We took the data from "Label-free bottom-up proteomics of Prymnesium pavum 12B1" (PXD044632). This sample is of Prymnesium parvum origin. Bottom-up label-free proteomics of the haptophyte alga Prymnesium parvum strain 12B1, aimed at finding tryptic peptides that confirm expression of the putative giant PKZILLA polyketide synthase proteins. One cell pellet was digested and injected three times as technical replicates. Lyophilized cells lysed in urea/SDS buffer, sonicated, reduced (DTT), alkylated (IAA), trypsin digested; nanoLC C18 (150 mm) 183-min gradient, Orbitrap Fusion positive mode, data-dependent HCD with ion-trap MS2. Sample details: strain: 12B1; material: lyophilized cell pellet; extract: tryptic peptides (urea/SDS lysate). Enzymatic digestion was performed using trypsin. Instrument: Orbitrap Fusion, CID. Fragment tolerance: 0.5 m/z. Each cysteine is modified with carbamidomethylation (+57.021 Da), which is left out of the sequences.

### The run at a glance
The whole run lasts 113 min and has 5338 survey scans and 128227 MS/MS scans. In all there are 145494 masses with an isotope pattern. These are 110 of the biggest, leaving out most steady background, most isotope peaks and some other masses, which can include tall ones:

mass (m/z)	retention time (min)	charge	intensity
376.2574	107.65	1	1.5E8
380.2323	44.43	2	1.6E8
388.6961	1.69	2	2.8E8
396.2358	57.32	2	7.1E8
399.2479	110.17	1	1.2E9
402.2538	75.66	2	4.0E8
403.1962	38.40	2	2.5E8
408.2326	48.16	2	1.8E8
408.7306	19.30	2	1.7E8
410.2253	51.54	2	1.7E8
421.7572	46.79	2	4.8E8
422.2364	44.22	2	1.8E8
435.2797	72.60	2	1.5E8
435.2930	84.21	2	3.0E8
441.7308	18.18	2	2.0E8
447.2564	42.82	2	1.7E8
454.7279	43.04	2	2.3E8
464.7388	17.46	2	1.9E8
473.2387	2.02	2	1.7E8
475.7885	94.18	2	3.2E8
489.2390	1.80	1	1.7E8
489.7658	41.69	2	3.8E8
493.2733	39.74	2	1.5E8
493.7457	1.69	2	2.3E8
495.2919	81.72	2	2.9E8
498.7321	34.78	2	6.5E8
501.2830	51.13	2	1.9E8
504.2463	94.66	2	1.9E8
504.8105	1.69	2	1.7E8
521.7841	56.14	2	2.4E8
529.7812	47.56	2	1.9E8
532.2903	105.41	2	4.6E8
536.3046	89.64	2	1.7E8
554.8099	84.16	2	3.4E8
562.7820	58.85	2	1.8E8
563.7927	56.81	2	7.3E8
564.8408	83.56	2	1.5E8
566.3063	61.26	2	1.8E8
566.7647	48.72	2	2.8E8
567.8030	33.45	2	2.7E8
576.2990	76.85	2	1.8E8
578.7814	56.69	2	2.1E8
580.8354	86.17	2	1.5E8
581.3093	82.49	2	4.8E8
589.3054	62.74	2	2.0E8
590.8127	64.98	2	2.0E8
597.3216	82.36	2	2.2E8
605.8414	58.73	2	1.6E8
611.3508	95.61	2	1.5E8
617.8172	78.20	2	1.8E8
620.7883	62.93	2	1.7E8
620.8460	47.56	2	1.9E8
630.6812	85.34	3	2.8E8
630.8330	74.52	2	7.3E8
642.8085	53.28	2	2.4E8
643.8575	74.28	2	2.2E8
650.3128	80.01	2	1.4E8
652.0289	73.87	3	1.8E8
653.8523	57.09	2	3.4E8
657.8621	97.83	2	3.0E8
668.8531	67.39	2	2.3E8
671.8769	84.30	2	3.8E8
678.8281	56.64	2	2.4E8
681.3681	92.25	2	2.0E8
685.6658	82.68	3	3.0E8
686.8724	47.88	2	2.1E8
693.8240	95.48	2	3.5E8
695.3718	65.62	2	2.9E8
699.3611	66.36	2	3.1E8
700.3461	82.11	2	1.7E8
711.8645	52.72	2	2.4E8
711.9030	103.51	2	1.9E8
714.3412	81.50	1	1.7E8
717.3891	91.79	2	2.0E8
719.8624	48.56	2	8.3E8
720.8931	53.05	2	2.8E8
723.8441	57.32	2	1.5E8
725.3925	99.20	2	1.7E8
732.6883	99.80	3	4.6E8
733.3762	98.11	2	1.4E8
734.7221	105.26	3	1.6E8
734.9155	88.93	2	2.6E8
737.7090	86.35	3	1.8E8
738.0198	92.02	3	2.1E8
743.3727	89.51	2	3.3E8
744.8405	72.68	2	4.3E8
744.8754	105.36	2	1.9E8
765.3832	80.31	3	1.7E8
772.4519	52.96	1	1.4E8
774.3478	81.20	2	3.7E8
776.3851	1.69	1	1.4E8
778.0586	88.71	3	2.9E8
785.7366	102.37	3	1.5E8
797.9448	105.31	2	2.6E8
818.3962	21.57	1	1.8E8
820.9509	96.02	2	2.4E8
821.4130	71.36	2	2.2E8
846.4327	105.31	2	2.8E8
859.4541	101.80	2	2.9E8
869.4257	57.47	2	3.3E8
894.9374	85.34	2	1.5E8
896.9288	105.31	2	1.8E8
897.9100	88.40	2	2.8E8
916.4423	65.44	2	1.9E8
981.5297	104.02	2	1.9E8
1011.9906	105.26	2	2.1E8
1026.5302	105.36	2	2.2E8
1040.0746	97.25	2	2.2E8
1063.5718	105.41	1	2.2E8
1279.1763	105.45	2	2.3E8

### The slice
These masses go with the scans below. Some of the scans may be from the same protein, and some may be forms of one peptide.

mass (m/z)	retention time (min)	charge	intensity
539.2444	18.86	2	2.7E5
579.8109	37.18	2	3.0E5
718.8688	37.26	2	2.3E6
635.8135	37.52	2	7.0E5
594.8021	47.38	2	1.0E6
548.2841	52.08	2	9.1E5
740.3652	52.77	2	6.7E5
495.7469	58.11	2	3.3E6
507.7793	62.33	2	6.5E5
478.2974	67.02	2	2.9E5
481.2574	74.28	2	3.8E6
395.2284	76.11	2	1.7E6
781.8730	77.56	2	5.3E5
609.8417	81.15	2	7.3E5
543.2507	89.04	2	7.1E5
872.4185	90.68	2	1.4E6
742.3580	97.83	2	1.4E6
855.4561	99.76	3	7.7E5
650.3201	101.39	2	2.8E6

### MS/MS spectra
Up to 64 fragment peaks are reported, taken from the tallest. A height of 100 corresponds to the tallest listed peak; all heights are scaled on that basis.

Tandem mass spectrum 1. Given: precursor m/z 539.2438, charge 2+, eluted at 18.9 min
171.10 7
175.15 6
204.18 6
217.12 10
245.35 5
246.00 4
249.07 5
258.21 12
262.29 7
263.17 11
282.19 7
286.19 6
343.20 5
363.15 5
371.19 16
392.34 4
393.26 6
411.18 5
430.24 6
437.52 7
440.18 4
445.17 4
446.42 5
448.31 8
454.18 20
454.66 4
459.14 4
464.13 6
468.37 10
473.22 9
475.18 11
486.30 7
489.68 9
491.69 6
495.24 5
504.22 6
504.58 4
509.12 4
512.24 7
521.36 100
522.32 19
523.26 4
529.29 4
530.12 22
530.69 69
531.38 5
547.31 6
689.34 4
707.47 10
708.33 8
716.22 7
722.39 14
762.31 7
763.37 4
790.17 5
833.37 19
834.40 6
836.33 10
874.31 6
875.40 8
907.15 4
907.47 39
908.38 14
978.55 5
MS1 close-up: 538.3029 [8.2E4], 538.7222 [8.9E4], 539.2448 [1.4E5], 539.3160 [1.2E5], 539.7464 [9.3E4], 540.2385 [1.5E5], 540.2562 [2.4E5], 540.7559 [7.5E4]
Explained peaks: {"y(2) +GK": 204.18, "y(5) +EDV": 547.31, "y(6) +C": 707.47, "y(7) +E": 836.33, "y(8) +A": 907.47, "y(8)²⁺": 454.18, "y(9) +A": 978.55, "y(9)²⁺": 489.68, "b(2) +VA": 171.10, "b(4) +AE": 371.19, "b(8)": 874.31, "y(3)-NH3": 286.19, "y(5)-H2O": 529.29, "y(6)-H2O": 689.34, "a(4)": 343.20, "precursor-H2O²⁺": 530.69, "y(8) 13C": 908.38}
ID: VAAECEDVGK [confident]
Source protein: Translation initiation factor IF-3 (AB1Y20_014634, A0AB34IC04)

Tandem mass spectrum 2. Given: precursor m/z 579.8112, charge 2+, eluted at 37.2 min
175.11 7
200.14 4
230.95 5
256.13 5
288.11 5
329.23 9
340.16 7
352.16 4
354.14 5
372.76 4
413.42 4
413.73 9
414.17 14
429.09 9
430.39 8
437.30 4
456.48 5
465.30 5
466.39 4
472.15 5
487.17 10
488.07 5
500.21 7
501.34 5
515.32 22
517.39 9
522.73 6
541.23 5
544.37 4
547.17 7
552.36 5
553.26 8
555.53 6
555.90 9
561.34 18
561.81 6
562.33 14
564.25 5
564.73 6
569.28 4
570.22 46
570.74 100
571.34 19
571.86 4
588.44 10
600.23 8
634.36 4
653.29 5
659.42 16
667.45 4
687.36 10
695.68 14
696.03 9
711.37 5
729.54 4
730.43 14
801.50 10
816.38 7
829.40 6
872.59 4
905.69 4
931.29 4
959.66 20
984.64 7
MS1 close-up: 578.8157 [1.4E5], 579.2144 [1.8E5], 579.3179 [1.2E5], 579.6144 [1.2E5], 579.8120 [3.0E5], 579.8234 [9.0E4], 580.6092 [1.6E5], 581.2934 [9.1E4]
Explained peaks: {"y(1) +R": 175.11, "y(2) +L": 288.11, "y(4) +AA": 430.39, "y(5) +A": 501.34, "y(6) +S": 588.44, "y(7) +A": 659.42, "y(8) +A": 730.43, "y(9) +A": 801.50, "y(10) +A": 872.59, "y(11) +S": 959.66, "y(12)²⁺ +Q": 544.37, "b(2) +AQ": 200.14, "b(6)": 500.21, "b(9) +ASA": 729.54, "b(12) +AAL": 984.64, "b(4)-H2O": 340.16, "b(7)-H2O": 553.26, "b(9)-H2O": 711.37, "precursor-H2O²⁺": 570.74}
ID: AQSAAAASAAALR [confident]
Source protein: Centrosomal protein of 162 kDa (AB1Y20_012794, A0AB34ILB8)

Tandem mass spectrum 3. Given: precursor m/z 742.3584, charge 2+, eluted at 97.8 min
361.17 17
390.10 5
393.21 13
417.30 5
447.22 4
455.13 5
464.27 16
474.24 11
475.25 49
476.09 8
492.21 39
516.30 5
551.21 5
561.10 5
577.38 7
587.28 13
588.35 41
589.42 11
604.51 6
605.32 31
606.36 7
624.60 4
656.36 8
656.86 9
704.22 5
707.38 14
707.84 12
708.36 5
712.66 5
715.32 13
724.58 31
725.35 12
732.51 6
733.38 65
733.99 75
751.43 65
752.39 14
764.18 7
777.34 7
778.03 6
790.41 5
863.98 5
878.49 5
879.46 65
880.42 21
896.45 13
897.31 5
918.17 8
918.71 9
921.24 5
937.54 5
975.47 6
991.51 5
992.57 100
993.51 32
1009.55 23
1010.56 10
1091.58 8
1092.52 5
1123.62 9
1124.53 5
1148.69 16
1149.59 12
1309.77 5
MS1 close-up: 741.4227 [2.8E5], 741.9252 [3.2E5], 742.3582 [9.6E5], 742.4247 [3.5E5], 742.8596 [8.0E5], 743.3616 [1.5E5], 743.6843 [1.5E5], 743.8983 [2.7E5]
Explained peaks: {"y(3) +GER": 361.17, "y(4) +N": 475.25, "y(5) +I": 588.35, "y(6) +Y": 751.43, "y(7) +Q": 879.46, "y(8) +L": 992.57, "y(9) +V": 1091.58, "y(10) +G": 1148.69, "y(11)²⁺ +Y": 656.36, "b(4)": 393.21, "b(5) +V": 492.21, "b(6) +L": 605.32, "b(8) +QY": 896.45, "b(9) +I": 1009.55, "b(10) +N": 1123.62, "b(12) +GE": 1309.77, "y(8)-NH3": 975.47, "b(5)-H2O": 474.24, "b(6)-H2O": 587.28, "b(7)-H2O": 715.32, "b(8)-H2O": 878.49, "b(9)-H2O": 991.51, "a(5)": 464.27, "a(6)": 577.38, "y(4) 13C": 476.09, "y(5) 13C": 589.42, "b(6) 13C": 606.36, "y(6) 13C": 752.39, "y(7) 13C": 880.42, "b(8) 13C": 897.31, "y(8) 13C": 993.51, "b(9) 13C": 1010.56, "y(9) 13C": 1092.52, "b(10) 13C": 1124.53, "y(10) 13C": 1149.59}
ID: DGYGVLQYINGER [confident]
Source protein: Uncharacterized protein (AB1Y20_017240, A0AB34ICK9)

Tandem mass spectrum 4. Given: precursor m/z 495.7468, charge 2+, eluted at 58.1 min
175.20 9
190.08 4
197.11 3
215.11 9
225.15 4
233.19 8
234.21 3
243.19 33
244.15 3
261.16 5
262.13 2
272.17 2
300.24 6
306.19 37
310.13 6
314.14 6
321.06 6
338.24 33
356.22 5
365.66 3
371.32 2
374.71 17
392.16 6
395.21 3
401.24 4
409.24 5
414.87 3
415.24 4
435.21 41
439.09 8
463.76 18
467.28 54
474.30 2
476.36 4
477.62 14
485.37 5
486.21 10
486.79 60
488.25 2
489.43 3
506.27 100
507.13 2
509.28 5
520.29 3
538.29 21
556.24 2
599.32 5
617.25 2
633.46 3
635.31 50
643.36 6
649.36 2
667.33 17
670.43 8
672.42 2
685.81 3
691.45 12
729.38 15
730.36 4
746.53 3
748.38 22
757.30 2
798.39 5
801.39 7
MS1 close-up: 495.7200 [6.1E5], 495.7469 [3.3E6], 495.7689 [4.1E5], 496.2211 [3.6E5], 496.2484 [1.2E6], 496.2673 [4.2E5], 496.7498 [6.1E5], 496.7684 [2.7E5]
Explained peaks: {"y(1) +R": 175.20, "y(2) +M": 306.19, "y(3) +E": 435.21, "y(4) +A": 506.27, "y(5) +E": 635.31, "y(6) +L": 748.38, "y(6)²⁺": 374.71, "b(2) +EL": 243.19, "b(3) +L": 356.22, "b(4) +E": 485.37, "b(5) +A": 556.24, "y(4)-H2O": 488.25, "y(5)-H2O": 617.25, "b(2)-H2O": 225.15, "b(3)-H2O": 338.24, "b(4)-H2O": 467.28, "b(5)-H2O": 538.29, "b(6)-H2O": 667.33, "b(7)-H2O": 798.39, "a(2)": 215.11, "precursor-H2O²⁺": 486.79, "y(4) 13C": 507.13}
ID: ELLEAEMR [confident]
Source protein: Calmodulin (AB1Y20_003892, A0AB34J7Z0)

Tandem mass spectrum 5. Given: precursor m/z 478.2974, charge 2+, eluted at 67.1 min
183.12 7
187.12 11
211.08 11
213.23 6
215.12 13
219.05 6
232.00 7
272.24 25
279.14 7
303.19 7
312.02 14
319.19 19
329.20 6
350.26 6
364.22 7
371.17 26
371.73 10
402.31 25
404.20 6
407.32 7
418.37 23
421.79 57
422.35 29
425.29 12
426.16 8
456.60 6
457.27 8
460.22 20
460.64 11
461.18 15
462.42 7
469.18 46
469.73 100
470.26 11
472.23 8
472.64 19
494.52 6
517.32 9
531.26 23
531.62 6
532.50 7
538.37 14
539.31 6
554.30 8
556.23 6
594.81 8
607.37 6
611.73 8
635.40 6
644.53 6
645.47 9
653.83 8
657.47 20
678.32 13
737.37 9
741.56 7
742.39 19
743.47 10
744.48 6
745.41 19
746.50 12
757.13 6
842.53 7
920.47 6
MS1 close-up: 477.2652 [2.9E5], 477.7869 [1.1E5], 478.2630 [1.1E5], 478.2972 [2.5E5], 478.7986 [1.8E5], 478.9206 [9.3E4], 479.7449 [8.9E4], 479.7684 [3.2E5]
Explained peaks: {"y(2) +GR": 232.00, "y(3) +S": 319.19, "y(4) +V": 418.37, "y(5) +I": 531.26, "y(6) +L": 644.53, "y(7) +T": 745.41, "y(8) +P": 842.53, "y(8)²⁺": 421.79, "b(2) +IP": 211.08, "b(4) +TL": 425.29, "b(5) +I": 538.37, "y(2)-NH3": 215.12, "b(4)-H2O": 407.32, "a(2)": 183.12, "precursor-H2O²⁺": 469.73, "b(5) 13C": 539.31, "y(7) 13C": 746.50}
ID: IPTLIVSGR [confident]
Source protein: AB hydrolase-1 domain-containing protein (AB1Y20_013156, A0AB34IJU8)

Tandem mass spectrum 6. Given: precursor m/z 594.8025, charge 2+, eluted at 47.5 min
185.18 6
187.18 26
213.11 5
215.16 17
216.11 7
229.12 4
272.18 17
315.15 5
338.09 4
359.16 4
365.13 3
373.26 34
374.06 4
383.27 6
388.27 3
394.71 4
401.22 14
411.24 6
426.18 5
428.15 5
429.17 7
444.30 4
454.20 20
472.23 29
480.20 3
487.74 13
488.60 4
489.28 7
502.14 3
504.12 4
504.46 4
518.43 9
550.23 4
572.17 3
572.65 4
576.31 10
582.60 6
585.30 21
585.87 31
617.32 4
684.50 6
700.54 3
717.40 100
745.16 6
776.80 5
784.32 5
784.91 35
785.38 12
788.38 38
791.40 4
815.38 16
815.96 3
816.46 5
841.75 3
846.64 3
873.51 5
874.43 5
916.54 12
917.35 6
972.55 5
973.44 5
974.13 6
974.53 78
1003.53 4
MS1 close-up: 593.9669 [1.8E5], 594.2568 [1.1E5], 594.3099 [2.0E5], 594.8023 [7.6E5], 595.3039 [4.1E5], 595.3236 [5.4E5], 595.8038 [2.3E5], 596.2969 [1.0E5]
Explained peaks: {"y(3) +NVR": 388.27, "y(4) +T": 489.28, "y(6) +PM": 717.40, "y(6)²⁺": 359.16, "y(7) +A": 788.38, "y(7)²⁺": 394.71, "y(9) +GE": 974.53, "y(9)²⁺": 487.74, "b(2) +TI": 215.16, "b(3) +G": 272.18, "b(4) +E": 401.22, "b(5) +A": 472.23, "b(4)-H2O": 383.27, "b(5)-H2O": 454.20, "a(2)": 187.18, "a(4)": 373.26, "a(5)": 444.30, "precursor-H2O²⁺": 585.87}
ID: TIGEAPMTNVR [confident]
Source protein: Large ribosomal subunit protein uL6 alpha-beta domain-containing protein (AB1Y20_015995, A0AB34JYA5)

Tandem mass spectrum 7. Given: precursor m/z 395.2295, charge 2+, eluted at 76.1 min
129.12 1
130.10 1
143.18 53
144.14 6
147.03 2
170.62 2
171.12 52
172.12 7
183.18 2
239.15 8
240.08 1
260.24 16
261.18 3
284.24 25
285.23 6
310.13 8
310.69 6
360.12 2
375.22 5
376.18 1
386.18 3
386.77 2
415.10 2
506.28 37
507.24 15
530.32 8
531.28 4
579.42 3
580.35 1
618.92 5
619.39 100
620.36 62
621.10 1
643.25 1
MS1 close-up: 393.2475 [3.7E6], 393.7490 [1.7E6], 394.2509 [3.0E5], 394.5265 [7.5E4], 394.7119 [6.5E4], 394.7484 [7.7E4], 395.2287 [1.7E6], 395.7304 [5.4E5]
Explained peaks: {"y(2) +LK": 260.24, "y(3) +D": 375.22, "y(4) +M": 506.28, "y(5) +L": 619.39, "y(5)²⁺": 310.13, "b(2) +GL": 171.12, "b(3) +L": 284.24, "b(5) +MD": 530.32, "a(2)": 143.18, "precursor-H2O²⁺": 386.18, "y(3) 13C": 376.18, "y(4) 13C": 507.24}
ID: GLLMDLK [confident]
Source protein: Calmodulin (AB1Y20_003892, A0AB34J7Z0)

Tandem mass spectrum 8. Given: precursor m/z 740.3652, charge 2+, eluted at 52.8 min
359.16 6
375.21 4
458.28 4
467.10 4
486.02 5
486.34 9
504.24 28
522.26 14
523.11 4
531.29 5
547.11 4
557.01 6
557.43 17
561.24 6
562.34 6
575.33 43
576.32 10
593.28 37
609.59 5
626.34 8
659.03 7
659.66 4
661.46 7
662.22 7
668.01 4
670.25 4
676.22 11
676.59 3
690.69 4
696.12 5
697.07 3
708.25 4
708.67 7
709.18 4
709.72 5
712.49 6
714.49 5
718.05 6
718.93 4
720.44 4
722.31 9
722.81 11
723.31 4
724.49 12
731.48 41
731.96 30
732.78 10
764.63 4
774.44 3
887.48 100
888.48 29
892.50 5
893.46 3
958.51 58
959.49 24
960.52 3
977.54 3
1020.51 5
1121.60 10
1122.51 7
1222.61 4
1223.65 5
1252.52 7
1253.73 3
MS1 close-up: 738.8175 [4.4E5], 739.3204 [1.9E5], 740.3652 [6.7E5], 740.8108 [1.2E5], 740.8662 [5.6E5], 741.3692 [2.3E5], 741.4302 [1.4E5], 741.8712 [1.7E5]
Explained peaks: {"y(6)": 562.34, "y(9) +PID": 887.48, "y(10) +A": 958.51, "y(11) +Y": 1121.60, "y(12) +T": 1222.61, "y(13)²⁺ +V": 661.46, "b(4)": 359.16, "b(5) +Y": 522.26, "b(6) +A": 593.28, "b(5)-H2O": 504.24, "b(6)-H2O": 575.33, "precursor-H2O²⁺": 731.48, "b(5) 13C": 523.11, "b(6)-H2O 13C": 576.32, "y(9) 13C": 888.48, "y(10) 13C": 959.49, "y(11) 13C": 1122.51}
ID: GTVTYAPIDGSAAEK [confident]
Source protein: Uncharacterized protein (AB1Y20_017240, A0AB34ICK9)

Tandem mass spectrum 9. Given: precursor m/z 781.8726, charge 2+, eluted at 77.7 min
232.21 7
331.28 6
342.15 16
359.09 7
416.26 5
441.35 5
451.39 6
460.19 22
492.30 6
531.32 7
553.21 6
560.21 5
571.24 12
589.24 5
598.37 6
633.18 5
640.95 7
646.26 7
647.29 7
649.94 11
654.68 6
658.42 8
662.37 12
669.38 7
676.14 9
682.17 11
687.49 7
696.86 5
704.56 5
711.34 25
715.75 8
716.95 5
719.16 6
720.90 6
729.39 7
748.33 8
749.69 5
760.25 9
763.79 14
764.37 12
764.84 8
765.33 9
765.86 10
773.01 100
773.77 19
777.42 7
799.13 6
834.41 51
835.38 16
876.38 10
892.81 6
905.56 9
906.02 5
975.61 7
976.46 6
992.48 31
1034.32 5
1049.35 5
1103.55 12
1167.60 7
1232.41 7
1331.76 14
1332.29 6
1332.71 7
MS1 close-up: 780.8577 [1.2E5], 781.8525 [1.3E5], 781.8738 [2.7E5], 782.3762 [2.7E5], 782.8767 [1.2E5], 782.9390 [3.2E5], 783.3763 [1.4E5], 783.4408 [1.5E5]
Explained peaks: {"y(2) +GR": 232.21, "y(3) +V": 331.28, "y(4) +E": 460.19, "y(5) +A": 531.32, "y(6) +M": 662.37, "y(7) +D": 777.42, "y(8) +G": 834.41, "y(9) +A": 905.56, "y(10) +S": 992.48, "b(6)": 571.24, "b(7) +S": 658.42, "b(8) +A": 729.39, "b(12)": 1103.55, "b(14) +EV": 1331.76, "b(8)-H2O": 711.34, "precursor-H2O²⁺": 773.01, "y(8) 13C": 835.38}
ID: SAVEALSAGDMAEVGR [confident]
Source protein: UTP--glucose-1-phosphate uridylyltransferase (AB1Y20_008093, A0AB34IVV8)

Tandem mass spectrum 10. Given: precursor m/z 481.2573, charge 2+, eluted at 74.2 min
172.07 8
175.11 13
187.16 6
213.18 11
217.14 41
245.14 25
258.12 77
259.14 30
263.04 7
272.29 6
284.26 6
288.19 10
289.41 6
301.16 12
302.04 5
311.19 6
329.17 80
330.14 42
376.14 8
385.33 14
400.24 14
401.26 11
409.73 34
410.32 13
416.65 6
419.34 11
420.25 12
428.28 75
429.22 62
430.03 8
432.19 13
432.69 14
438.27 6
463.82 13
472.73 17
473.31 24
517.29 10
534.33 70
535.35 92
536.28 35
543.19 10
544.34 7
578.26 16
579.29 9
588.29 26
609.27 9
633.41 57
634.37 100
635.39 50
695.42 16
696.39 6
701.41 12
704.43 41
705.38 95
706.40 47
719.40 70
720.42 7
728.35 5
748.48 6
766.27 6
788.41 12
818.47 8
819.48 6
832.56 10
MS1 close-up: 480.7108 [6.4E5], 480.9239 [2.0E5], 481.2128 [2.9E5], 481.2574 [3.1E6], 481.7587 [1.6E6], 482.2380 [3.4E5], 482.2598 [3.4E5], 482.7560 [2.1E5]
Explained peaks: {"y(1) +R": 175.11, "y(2) +L": 288.19, "y(3) +M": 419.34, "y(4) +D": 534.33, "y(5) +V": 633.41, "y(6) +A": 704.43, "y(7)²⁺ +L": 409.73, "b(3) +SGL": 258.12, "b(4) +A": 329.17, "b(5) +V": 428.28, "b(6) +D": 543.19, "y(4)-NH3": 517.29, "b(4)-H2O": 311.19, "b(5)-H2O": 410.32}
ID: SGLAVDMLR [confident]
Source protein: Calmodulin (AB1Y20_003892, A0AB34J7Z0)

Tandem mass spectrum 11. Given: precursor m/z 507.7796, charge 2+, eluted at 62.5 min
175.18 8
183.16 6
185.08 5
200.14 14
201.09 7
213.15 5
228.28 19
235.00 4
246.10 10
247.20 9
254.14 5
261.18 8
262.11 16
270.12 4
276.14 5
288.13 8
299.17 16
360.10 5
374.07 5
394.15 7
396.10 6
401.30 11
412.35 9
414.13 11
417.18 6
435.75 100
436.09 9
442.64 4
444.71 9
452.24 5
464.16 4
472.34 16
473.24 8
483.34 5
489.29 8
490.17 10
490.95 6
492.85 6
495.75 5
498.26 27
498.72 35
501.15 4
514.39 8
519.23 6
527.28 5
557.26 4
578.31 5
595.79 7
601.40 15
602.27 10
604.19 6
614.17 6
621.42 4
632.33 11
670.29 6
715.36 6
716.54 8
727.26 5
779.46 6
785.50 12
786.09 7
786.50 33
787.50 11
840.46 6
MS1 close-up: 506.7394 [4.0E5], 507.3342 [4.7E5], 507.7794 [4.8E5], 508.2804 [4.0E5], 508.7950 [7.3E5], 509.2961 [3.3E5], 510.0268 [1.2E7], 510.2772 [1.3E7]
Explained peaks: {"y(1) +R": 175.18, "y(2) +L": 288.13, "y(3) +I": 401.30, "y(4) +L": 514.39, "y(5) +S": 601.40, "y(6) +D": 716.54, "y(8)²⁺ +PG": 435.75, "b(4)": 299.17, "b(5) +D": 414.13, "b(6) +S": 501.15, "b(9) +LIL": 840.46, "b(5)-H2O": 396.10, "precursor-H2O²⁺": 498.72}
ID: SGPGDSLILR [confident]
Source protein: Large ribosomal subunit protein uL6 alpha-beta domain-containing protein (AB1Y20_015995, A0AB34JYA5)

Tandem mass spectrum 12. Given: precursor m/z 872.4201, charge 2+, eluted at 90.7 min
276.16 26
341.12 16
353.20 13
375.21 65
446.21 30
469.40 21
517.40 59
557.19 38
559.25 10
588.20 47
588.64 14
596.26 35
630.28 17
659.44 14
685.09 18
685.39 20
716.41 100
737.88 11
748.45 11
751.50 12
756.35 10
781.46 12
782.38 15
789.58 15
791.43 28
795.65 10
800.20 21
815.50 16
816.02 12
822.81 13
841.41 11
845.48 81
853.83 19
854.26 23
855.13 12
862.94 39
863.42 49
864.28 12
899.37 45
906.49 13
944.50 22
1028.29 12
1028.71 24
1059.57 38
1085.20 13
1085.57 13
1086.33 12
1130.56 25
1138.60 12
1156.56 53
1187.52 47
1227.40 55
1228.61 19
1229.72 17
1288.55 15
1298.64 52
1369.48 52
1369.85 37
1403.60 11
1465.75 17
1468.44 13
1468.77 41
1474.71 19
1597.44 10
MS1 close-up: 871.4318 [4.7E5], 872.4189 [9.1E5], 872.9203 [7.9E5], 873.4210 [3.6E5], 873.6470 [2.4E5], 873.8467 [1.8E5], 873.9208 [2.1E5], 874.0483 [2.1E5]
Explained peaks: {"y(2) +EK": 276.16, "y(3) +V": 375.21, "y(4) +A": 446.21, "y(5) +A": 517.40, "y(6) +A": 588.20, "y(7) +A": 659.44, "y(8) +G": 716.41, "y(9) +E": 845.48, "y(10) +V": 944.50, "y(11) +D": 1059.57, "y(12) +A": 1130.56, "y(13) +G": 1187.52, "y(14) +T": 1288.55, "y(15) +D": 1403.60, "y(16) +A": 1474.71, "y(16)²⁺": 737.88, "y(18)²⁺ +GV": 816.02, "b(4)": 341.12, "b(6) +DT": 557.19, "b(8) +GA": 685.39, "b(9) +D": 800.20, "b(10) +V": 899.37, "b(11) +E": 1028.29, "b(12) +G": 1085.57, "b(13) +A": 1156.56, "b(14) +A": 1227.40, "b(15) +A": 1298.64, "b(16) +A": 1369.48, "b(17) +V": 1468.77, "b(7)-H2O": 596.26, "b(9)-H2O": 782.38, "b(13)-H2O": 1138.60, "precursor-H2O²⁺": 863.42}
ID: [Acetyl]-AGVADTGADVEGAAAAVEK [confident]
Source protein: H(+)-exporting diphosphatase (AB1Y20_017437, A0AB34JKI8)

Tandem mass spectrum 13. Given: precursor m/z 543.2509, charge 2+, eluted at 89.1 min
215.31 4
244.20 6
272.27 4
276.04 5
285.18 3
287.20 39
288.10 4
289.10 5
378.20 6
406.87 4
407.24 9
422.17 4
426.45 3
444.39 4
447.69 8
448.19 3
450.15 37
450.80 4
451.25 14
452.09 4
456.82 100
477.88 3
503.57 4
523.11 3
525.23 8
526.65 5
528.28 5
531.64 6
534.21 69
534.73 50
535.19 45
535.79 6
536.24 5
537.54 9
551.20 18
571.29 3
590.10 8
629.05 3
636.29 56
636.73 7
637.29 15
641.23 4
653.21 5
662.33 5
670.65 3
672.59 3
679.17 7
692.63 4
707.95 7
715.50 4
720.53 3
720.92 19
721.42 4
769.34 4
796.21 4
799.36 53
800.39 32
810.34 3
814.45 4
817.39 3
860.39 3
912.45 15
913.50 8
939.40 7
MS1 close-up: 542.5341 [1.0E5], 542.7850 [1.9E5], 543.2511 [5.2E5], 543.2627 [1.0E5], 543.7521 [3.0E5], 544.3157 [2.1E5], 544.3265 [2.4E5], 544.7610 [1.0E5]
Explained peaks: {"y(3) +MEK": 407.24, "y(6) +TGA": 636.29, "y(7) +Y": 799.36, "y(8) +L": 912.45, "y(8)²⁺": 456.82, "b(2) +[Acetyl]-ML": 287.20, "b(3) +Y": 450.15, "b(4) +T": 551.20, "b(7) +GAM": 810.34, "b(8) +E": 939.40, "a(3)": 422.17, "precursor-H2O²⁺": 534.21, "y(7) 13C": 800.39, "y(8) 13C": 913.50}
ID: [Acetyl]-MLYTGAMEK [confident]
Source protein: Uncharacterized protein (AB1Y20_017240, A0AB34ICK9)

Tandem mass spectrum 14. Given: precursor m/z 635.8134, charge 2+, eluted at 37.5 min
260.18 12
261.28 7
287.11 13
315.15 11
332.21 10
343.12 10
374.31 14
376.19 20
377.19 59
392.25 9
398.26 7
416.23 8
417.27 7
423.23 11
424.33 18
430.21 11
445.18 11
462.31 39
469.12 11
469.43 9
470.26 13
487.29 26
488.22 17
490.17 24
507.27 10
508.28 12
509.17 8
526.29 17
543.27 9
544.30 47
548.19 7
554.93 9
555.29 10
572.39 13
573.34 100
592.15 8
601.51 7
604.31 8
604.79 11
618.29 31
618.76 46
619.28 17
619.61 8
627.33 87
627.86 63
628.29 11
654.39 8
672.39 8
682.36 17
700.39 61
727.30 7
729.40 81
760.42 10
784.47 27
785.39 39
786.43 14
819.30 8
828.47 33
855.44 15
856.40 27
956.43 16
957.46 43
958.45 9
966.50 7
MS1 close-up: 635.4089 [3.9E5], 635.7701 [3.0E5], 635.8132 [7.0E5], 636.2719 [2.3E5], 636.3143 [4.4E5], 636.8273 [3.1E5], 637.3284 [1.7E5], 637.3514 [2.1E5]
Explained peaks: {"y(4)": 392.25, "y(5) +Y": 555.29, "y(7) +TA": 727.30, "y(8) +G": 784.47, "y(9) +A": 855.44, "y(10) +T": 956.43, "b(4)": 315.15, "b(5) +T": 416.23, "b(6) +A": 487.29, "b(7) +G": 544.30, "b(11)": 966.50, "b(5)-H2O": 398.26, "b(7)-H2O": 526.29, "a(4) or y(3)-H2O": 287.11}
ID: SGGLTAGTAYSASK [confident]
Source protein: 3-oxoacyl-[acyl-carrier-protein] reductase (AB1Y20_018030, A0AB34JNP2)

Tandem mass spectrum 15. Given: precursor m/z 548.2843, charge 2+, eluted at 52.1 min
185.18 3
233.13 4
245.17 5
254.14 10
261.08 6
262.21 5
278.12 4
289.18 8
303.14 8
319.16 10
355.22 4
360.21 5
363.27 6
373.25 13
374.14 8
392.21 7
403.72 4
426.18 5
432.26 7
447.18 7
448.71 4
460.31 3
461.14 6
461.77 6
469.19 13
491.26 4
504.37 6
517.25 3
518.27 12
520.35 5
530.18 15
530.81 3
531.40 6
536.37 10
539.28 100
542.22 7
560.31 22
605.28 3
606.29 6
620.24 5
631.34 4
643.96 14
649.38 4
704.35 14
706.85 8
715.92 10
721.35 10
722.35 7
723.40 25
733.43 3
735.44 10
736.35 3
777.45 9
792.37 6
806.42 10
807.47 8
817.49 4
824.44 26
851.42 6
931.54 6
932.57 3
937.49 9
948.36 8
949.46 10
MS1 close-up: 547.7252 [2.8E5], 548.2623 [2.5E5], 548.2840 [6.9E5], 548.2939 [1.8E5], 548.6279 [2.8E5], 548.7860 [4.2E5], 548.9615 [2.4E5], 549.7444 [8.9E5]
Explained peaks: {"y(2) +DK": 262.21, "y(3) +G": 319.16, "y(4) +Q": 447.18, "y(5) +L": 560.31, "y(6) +Y": 723.40, "y(7) +T": 824.44, "y(8) +L": 937.49, "y(8)²⁺": 469.19, "b(4)": 373.25, "b(5) +Y": 536.37, "b(6) +L": 649.38, "b(7) +Q": 777.45, "b(9) +GD": 949.46, "y(2)-NH3": 245.17, "y(5)-H2O": 542.22, "b(3)-H2O": 254.14, "b(4)-H2O": 355.22, "b(5)-H2O": 518.27, "b(6)-H2O": 631.34, "b(8)-NH3": 817.49, "b(9)-H2O": 931.54, "y(7)-H2O or a(8)": 806.42, "precursor-H2O²⁺": 539.28}
ID: GTLTYLQGDK [confident]
Source protein: Uncharacterized protein (AB1Y20_017240, A0AB34ICK9)

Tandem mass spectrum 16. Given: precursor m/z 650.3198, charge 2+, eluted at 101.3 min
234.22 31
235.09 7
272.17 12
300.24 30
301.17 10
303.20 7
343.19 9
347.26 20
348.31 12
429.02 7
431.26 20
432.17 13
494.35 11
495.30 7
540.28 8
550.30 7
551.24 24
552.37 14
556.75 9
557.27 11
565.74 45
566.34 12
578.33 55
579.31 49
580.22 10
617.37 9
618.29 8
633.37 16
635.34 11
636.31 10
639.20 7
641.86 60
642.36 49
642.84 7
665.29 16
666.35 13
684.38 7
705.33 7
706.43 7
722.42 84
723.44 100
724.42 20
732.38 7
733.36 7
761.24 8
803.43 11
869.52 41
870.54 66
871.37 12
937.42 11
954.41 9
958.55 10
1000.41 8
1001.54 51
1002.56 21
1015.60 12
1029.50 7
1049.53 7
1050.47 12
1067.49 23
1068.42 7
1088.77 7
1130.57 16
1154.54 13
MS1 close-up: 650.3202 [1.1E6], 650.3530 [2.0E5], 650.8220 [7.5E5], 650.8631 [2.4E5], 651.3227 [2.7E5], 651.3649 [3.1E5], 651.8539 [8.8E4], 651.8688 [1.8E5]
Explained peaks: {"y(2) +SK": 234.22, "y(3) +L": 347.26, "y(4) +F": 494.35, "y(5) +G": 551.24, "y(6) +N": 665.29, "y(7) +G": 722.42, "y(8) +F": 869.52, "y(9) +M": 1000.41, "y(10)²⁺ +E": 565.74, "b(3) +GLE": 300.24, "b(4) +M": 431.26, "b(5) +F": 578.33, "b(6) +G": 635.34, "y(7)-NH3": 705.33, "b(6)-H2O": 617.37, "b(7)-NH3": 732.38, "b(10)-NH3": 1049.53, "a(3)": 272.17, "a(5)": 550.30}
ID: GLEMFGNGFLSK [confident]
Source protein: Calmodulin (AB1Y20_003892, A0AB34J7Z0)

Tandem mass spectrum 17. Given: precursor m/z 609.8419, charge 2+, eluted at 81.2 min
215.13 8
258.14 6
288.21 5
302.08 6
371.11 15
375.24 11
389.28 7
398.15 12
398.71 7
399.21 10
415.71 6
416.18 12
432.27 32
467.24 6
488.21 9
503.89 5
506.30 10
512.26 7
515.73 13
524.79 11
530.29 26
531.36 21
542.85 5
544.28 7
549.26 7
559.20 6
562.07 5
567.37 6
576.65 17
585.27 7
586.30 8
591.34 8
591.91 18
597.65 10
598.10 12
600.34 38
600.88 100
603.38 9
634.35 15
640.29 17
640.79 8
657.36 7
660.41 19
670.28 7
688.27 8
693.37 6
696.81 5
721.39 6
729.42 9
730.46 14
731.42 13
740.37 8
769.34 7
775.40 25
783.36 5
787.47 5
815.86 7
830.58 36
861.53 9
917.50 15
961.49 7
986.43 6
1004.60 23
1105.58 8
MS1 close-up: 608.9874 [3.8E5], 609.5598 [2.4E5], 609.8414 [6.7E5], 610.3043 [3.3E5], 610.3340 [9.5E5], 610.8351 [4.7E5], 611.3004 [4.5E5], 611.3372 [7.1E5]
Explained peaks: {"y(4)": 506.30, "y(6) +GA": 634.35, "y(8) +PV": 830.58, "y(8)²⁺": 415.71, "y(9) +S": 917.50, "y(10) +S": 1004.60, "y(11) +T": 1105.58, "b(2) +LT": 215.13, "b(3) +S": 302.08, "b(4) +S": 389.28, "b(6) +PV": 585.27, "y(4)-H2O": 488.21, "b(4)-H2O": 371.11, "b(6)-H2O": 567.37, "precursor-H2O²⁺": 600.88}
ID: LTSSPVGAALFR [confident]
Source protein: AB hydrolase-1 domain-containing protein (AB1Y20_013156, A0AB34IJU8)

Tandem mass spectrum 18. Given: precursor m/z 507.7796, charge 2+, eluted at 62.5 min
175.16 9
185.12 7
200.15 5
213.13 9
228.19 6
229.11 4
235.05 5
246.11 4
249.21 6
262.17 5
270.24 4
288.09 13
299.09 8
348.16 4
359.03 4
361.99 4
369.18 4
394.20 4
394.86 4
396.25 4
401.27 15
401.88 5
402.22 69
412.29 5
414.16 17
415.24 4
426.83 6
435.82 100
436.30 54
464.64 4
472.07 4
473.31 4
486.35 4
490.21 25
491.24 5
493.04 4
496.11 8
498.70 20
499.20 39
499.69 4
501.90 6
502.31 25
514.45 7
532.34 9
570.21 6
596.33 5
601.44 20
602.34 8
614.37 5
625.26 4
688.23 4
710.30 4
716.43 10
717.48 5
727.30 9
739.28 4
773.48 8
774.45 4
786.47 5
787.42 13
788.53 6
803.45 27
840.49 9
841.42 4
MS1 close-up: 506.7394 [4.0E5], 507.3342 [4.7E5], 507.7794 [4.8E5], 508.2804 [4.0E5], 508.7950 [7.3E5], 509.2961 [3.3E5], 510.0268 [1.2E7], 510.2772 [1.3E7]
Same precursor as scan 11 and at about the same time. The peaks in common include that scan's b(9), y(1), y(2), y(3), y(4), y(5), y(6) and y(8)²⁺.
Explained peaks: {"y(1) +R": 175.16, "y(2) +L": 288.09, "y(3) +I": 401.27, "y(4) +L": 514.45, "y(5) +S": 601.44, "y(6) +D": 716.43, "y(7) +G": 773.48, "y(8)²⁺ +P": 435.82, "b(4)": 299.09, "b(5) +D": 414.16, "b(7) +SL": 614.37, "b(8) +I": 727.30, "b(9) +L": 840.49, "y(2)-H2O": 270.24, "b(7)-H2O": 596.33, "precursor-H2O²⁺": 499.20, "b(5) 13C": 415.24, "y(5) 13C": 602.34, "y(6) 13C": 717.48, "y(7) 13C": 774.45, "b(9) 13C": 841.42}
ID: SGPGDSLILR [confident]
Source protein: Large ribosomal subunit protein uL6 alpha-beta domain-containing protein (AB1Y20_015995, A0AB34JYA5)

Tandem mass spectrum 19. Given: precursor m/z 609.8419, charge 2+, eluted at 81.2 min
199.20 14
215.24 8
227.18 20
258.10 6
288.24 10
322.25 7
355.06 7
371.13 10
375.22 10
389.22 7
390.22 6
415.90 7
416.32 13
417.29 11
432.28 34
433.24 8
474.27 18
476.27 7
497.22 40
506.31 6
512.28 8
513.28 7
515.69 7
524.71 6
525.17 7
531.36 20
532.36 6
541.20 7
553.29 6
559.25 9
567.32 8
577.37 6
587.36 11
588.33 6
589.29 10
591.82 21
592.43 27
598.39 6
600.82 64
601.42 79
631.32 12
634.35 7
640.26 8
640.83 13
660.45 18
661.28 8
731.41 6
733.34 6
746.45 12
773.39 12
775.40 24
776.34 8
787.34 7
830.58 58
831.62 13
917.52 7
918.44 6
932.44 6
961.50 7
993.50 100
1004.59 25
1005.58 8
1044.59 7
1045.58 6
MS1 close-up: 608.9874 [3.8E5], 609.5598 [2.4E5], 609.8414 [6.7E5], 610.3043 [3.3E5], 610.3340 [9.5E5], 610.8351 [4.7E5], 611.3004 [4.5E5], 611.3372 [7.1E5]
Same precursor as scan 17 and at about the same time. The peaks in common include that scan's b(2), b(4), y(4), y(6), y(8), y(8)²⁺, y(9) and y(10).
Explained peaks: {"y(2) +FR": 322.25, "y(4) +AL": 506.31, "y(5) +A": 577.37, "y(6) +G": 634.35, "y(7) +V": 733.34, "y(8) +P": 830.58, "y(8)²⁺": 415.90, "y(9) +S": 917.52, "y(10) +S": 1004.59, "y(11)²⁺ +T": 553.29, "b(2) +LT": 215.24, "b(4) +SS": 389.22, "b(11)": 1044.59, "y(5)-H2O": 559.25, "b(4)-H2O": 371.13, "b(6)-H2O": 567.32, "precursor-H2O²⁺": 600.82, "y(8) 13C": 831.62, "y(10) 13C": 1005.58}
ID: LTSSPVGAALFR [confident]
Source protein: AB hydrolase-1 domain-containing protein (AB1Y20_013156, A0AB34IJU8)

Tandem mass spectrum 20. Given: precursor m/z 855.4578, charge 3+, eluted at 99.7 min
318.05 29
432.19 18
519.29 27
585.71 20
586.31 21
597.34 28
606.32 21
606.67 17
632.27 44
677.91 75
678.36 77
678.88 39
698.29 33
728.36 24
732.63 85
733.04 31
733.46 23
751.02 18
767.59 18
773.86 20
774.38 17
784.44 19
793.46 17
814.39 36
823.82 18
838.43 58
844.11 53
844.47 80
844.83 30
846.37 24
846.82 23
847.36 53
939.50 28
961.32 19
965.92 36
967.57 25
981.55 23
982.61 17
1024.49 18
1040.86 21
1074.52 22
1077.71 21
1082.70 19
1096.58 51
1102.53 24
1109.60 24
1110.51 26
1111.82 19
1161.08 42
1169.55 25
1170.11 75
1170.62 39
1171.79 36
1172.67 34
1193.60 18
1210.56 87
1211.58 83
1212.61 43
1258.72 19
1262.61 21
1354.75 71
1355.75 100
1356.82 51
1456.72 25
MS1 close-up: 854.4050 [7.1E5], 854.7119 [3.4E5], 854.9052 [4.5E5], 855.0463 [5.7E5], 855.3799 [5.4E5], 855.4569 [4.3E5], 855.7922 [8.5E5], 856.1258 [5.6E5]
Explained peaks: {"y(4)": 432.19, "y(5) +S": 519.29, "y(6) +L": 632.27, "y(8) +IV": 844.47, "y(11) +PTQ": 1170.62, "y(11)²⁺": 585.71, "y(13) +PS": 1354.75, "y(13)²⁺": 678.36, "y(14)²⁺ +T": 728.36, "y(22)²⁺": 1169.55, "b(9)": 981.55, "b(10) +Q": 1109.60, "b(11) +T": 1210.56, "b(11)-NH3": 1193.60, "b(13)²⁺ or y(20)³⁺": 698.29, "b(9) 13C": 982.61, "y(11) 13C": 1171.79, "b(11) 13C": 1211.58}
ID: VQFPSHVSVQTPSPTQIVLSGIDK [fairly confident]
Source protein: Large ribosomal subunit protein uL6 alpha-beta domain-containing protein (AB1Y20_015995, A0AB34JYA5)

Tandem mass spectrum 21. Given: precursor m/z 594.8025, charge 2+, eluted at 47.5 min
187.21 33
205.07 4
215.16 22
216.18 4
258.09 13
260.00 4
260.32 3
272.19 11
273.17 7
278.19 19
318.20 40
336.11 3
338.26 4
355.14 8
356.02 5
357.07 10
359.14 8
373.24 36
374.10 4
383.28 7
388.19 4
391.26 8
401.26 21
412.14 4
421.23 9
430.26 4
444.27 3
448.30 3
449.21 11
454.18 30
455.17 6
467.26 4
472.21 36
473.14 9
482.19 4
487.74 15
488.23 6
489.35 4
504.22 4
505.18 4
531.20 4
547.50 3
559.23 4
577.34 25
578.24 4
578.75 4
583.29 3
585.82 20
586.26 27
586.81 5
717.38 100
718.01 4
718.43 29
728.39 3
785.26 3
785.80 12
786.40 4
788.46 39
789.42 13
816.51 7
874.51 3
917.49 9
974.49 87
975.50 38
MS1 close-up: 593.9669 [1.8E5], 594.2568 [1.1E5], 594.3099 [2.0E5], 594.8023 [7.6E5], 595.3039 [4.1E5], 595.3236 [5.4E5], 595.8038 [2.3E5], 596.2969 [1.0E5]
The same precursor as scan 6 and at about the same time. Shared peaks include scan 6's b(4), b(5), y(3), y(4), y(6), y(7), y(9) and y(9)²⁺.
Explained peaks: {"y(3) +NVR": 388.19, "y(4) +T": 489.35, "y(6) +PM": 717.38, "y(7) +A": 788.46, "y(8) +E": 917.49, "y(9) +G": 974.49, "y(9)²⁺": 487.74, "b(2) +TI": 215.16, "b(3) +G": 272.19, "b(4) +E": 401.26, "b(5) +A": 472.21, "b(4)-H2O": 383.28, "b(5)-H2O": 454.18, "a(2)": 187.21, "a(4)": 373.24, "a(5)": 444.27, "precursor-H2O²⁺": 585.82, "b(5)-H2O 13C": 455.17, "b(5) 13C": 473.14, "y(7) 13C": 789.42, "y(9) 13C": 975.50}
ID: TIGEAPMTNVR [confident]
Source protein: Large ribosomal subunit protein uL6 alpha-beta domain-containing protein (AB1Y20_015995, A0AB34JYA5)

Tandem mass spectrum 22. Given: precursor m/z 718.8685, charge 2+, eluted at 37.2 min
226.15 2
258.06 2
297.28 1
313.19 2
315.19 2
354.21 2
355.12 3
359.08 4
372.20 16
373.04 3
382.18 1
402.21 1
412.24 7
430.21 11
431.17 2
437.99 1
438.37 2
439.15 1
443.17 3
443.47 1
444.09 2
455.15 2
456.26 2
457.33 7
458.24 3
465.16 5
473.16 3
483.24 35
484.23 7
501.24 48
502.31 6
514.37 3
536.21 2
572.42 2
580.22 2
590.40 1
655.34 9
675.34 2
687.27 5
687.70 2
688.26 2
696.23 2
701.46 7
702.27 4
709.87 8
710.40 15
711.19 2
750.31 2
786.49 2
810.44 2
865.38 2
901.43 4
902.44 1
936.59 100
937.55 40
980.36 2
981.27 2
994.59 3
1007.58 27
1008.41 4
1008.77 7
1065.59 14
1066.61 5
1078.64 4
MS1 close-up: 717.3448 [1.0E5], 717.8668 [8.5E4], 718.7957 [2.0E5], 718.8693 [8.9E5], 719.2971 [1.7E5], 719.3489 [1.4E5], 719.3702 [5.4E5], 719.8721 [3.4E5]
Explained peaks: {"y(4)": 372.20, "y(5) +A": 443.17, "y(6) +A": 514.37, "y(8) +PV": 710.40, "y(10) +PE": 936.59, "y(11) +A": 1007.58, "y(12) +A": 1078.64, "y(14)²⁺ +ET": 655.34, "b(4)": 359.08, "b(5) +A": 430.21, "b(6) +A": 501.24, "b(11)": 994.59, "b(12) +A": 1065.59, "y(4)-NH3": 355.12, "b(5)-H2O": 412.24, "b(6)-H2O": 483.24, "a(6)": 473.16, "precursor-H2O²⁺": 709.87, "y(4) 13C": 373.04, "b(5) 13C": 431.17, "b(6) 13C": 502.31, "y(10) 13C": 937.55, "y(11) 13C": 1008.41, "b(12) 13C": 1066.61}
ID: AGETAAPEPVAAPAGK [confident]
Source protein: Large ribosomal subunit protein uL6 alpha-beta domain-containing protein (AB1Y20_015995, A0AB34JYA5)

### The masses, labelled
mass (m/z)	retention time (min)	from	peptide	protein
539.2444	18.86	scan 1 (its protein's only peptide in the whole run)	VAAECEDVGK	Translation initiation factor IF-3 (A0AB34IC04) (rests on one peptide)
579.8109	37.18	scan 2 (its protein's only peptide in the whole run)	AQSAAAASAAALR	Centrosomal protein of 162 kDa (A0AB34ILB8) (rests on one peptide)
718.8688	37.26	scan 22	AGETAAPEPVAAPAGK	Large ribosomal subunit protein uL6 alpha-beta domain-containing protein (A0AB34JYA5)
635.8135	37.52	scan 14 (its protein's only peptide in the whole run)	SGGLTAGTAYSASK	3-oxoacyl-[acyl-carrier-protein] reductase (A0AB34JNP2) (rests on one peptide)
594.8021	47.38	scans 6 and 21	TIGEAPMTNVR	Large ribosomal subunit protein uL6 alpha-beta domain-containing protein (A0AB34JYA5)
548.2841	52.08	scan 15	GTLTYLQGDK	Uncharacterized protein (A0AB34ICK9)
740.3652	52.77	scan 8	GTVTYAPIDGSAAEK	Uncharacterized protein (A0AB34ICK9)
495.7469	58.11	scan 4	ELLEAEMR	Calmodulin (A0AB34J7Z0)
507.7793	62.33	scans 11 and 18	SGPGDSLILR	Large ribosomal subunit protein uL6 alpha-beta domain-containing protein (A0AB34JYA5)
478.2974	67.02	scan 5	IPTLIVSGR	AB hydrolase-1 domain-containing protein (A0AB34IJU8)
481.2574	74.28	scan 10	SGLAVDMLR	Calmodulin (A0AB34J7Z0)
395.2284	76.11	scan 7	GLLMDLK	Calmodulin (A0AB34J7Z0)
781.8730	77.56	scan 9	SAVEALSAGDMAEVGR	UTP--glucose-1-phosphate uridylyltransferase (A0AB34IVV8)
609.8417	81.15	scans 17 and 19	LTSSPVGAALFR	AB hydrolase-1 domain-containing protein (A0AB34IJU8)
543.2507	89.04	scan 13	[Acetyl]-MLYTGAMEK	Uncharacterized protein (A0AB34ICK9)
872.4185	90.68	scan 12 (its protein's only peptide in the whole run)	[Acetyl]-AGVADTGADVEGAAAAVEK	H(+)-exporting diphosphatase (A0AB34JKI8) (rests on one peptide)
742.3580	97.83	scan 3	DGYGVLQYINGER	Uncharacterized protein (A0AB34ICK9)
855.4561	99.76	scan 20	VQFPSHVSVQTPSPTQIVLSGIDK	Large ribosomal subunit protein uL6 alpha-beta domain-containing protein (A0AB34JYA5)
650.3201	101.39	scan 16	GLEMFGNGFLSK	Calmodulin (A0AB34J7Z0)

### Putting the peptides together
- Scans 3, 8, 13 and 15: 4 peptides of Uncharacterized protein (AB1Y20_017240, A0AB34ICK9). These scans cover residues 1-9, 131-145, 202-214 and 228-237 of its 358 residues.
- Scans 4, 7, 10 and 16: 4 peptides of Calmodulin (AB1Y20_003892, A0AB34J7Z0). These scans cover residues 117-128, 263-277 and 489-497 of its 548 residues.
- Scans 5, 17 and 19: 2 peptides of AB hydrolase-1 domain-containing protein (AB1Y20_013156, A0AB34IJU8). These scans cover residues 179-190 and 255-263 of its 369 residues.
- Scans 6, 11, 18, 20, 21 and 22: 4 peptides of Large ribosomal subunit protein uL6 alpha-beta domain-containing protein (AB1Y20_015995, A0AB34JYA5). These scans cover residues 198-213, 221-231, 253-262 and 271-294 of its 333 residues.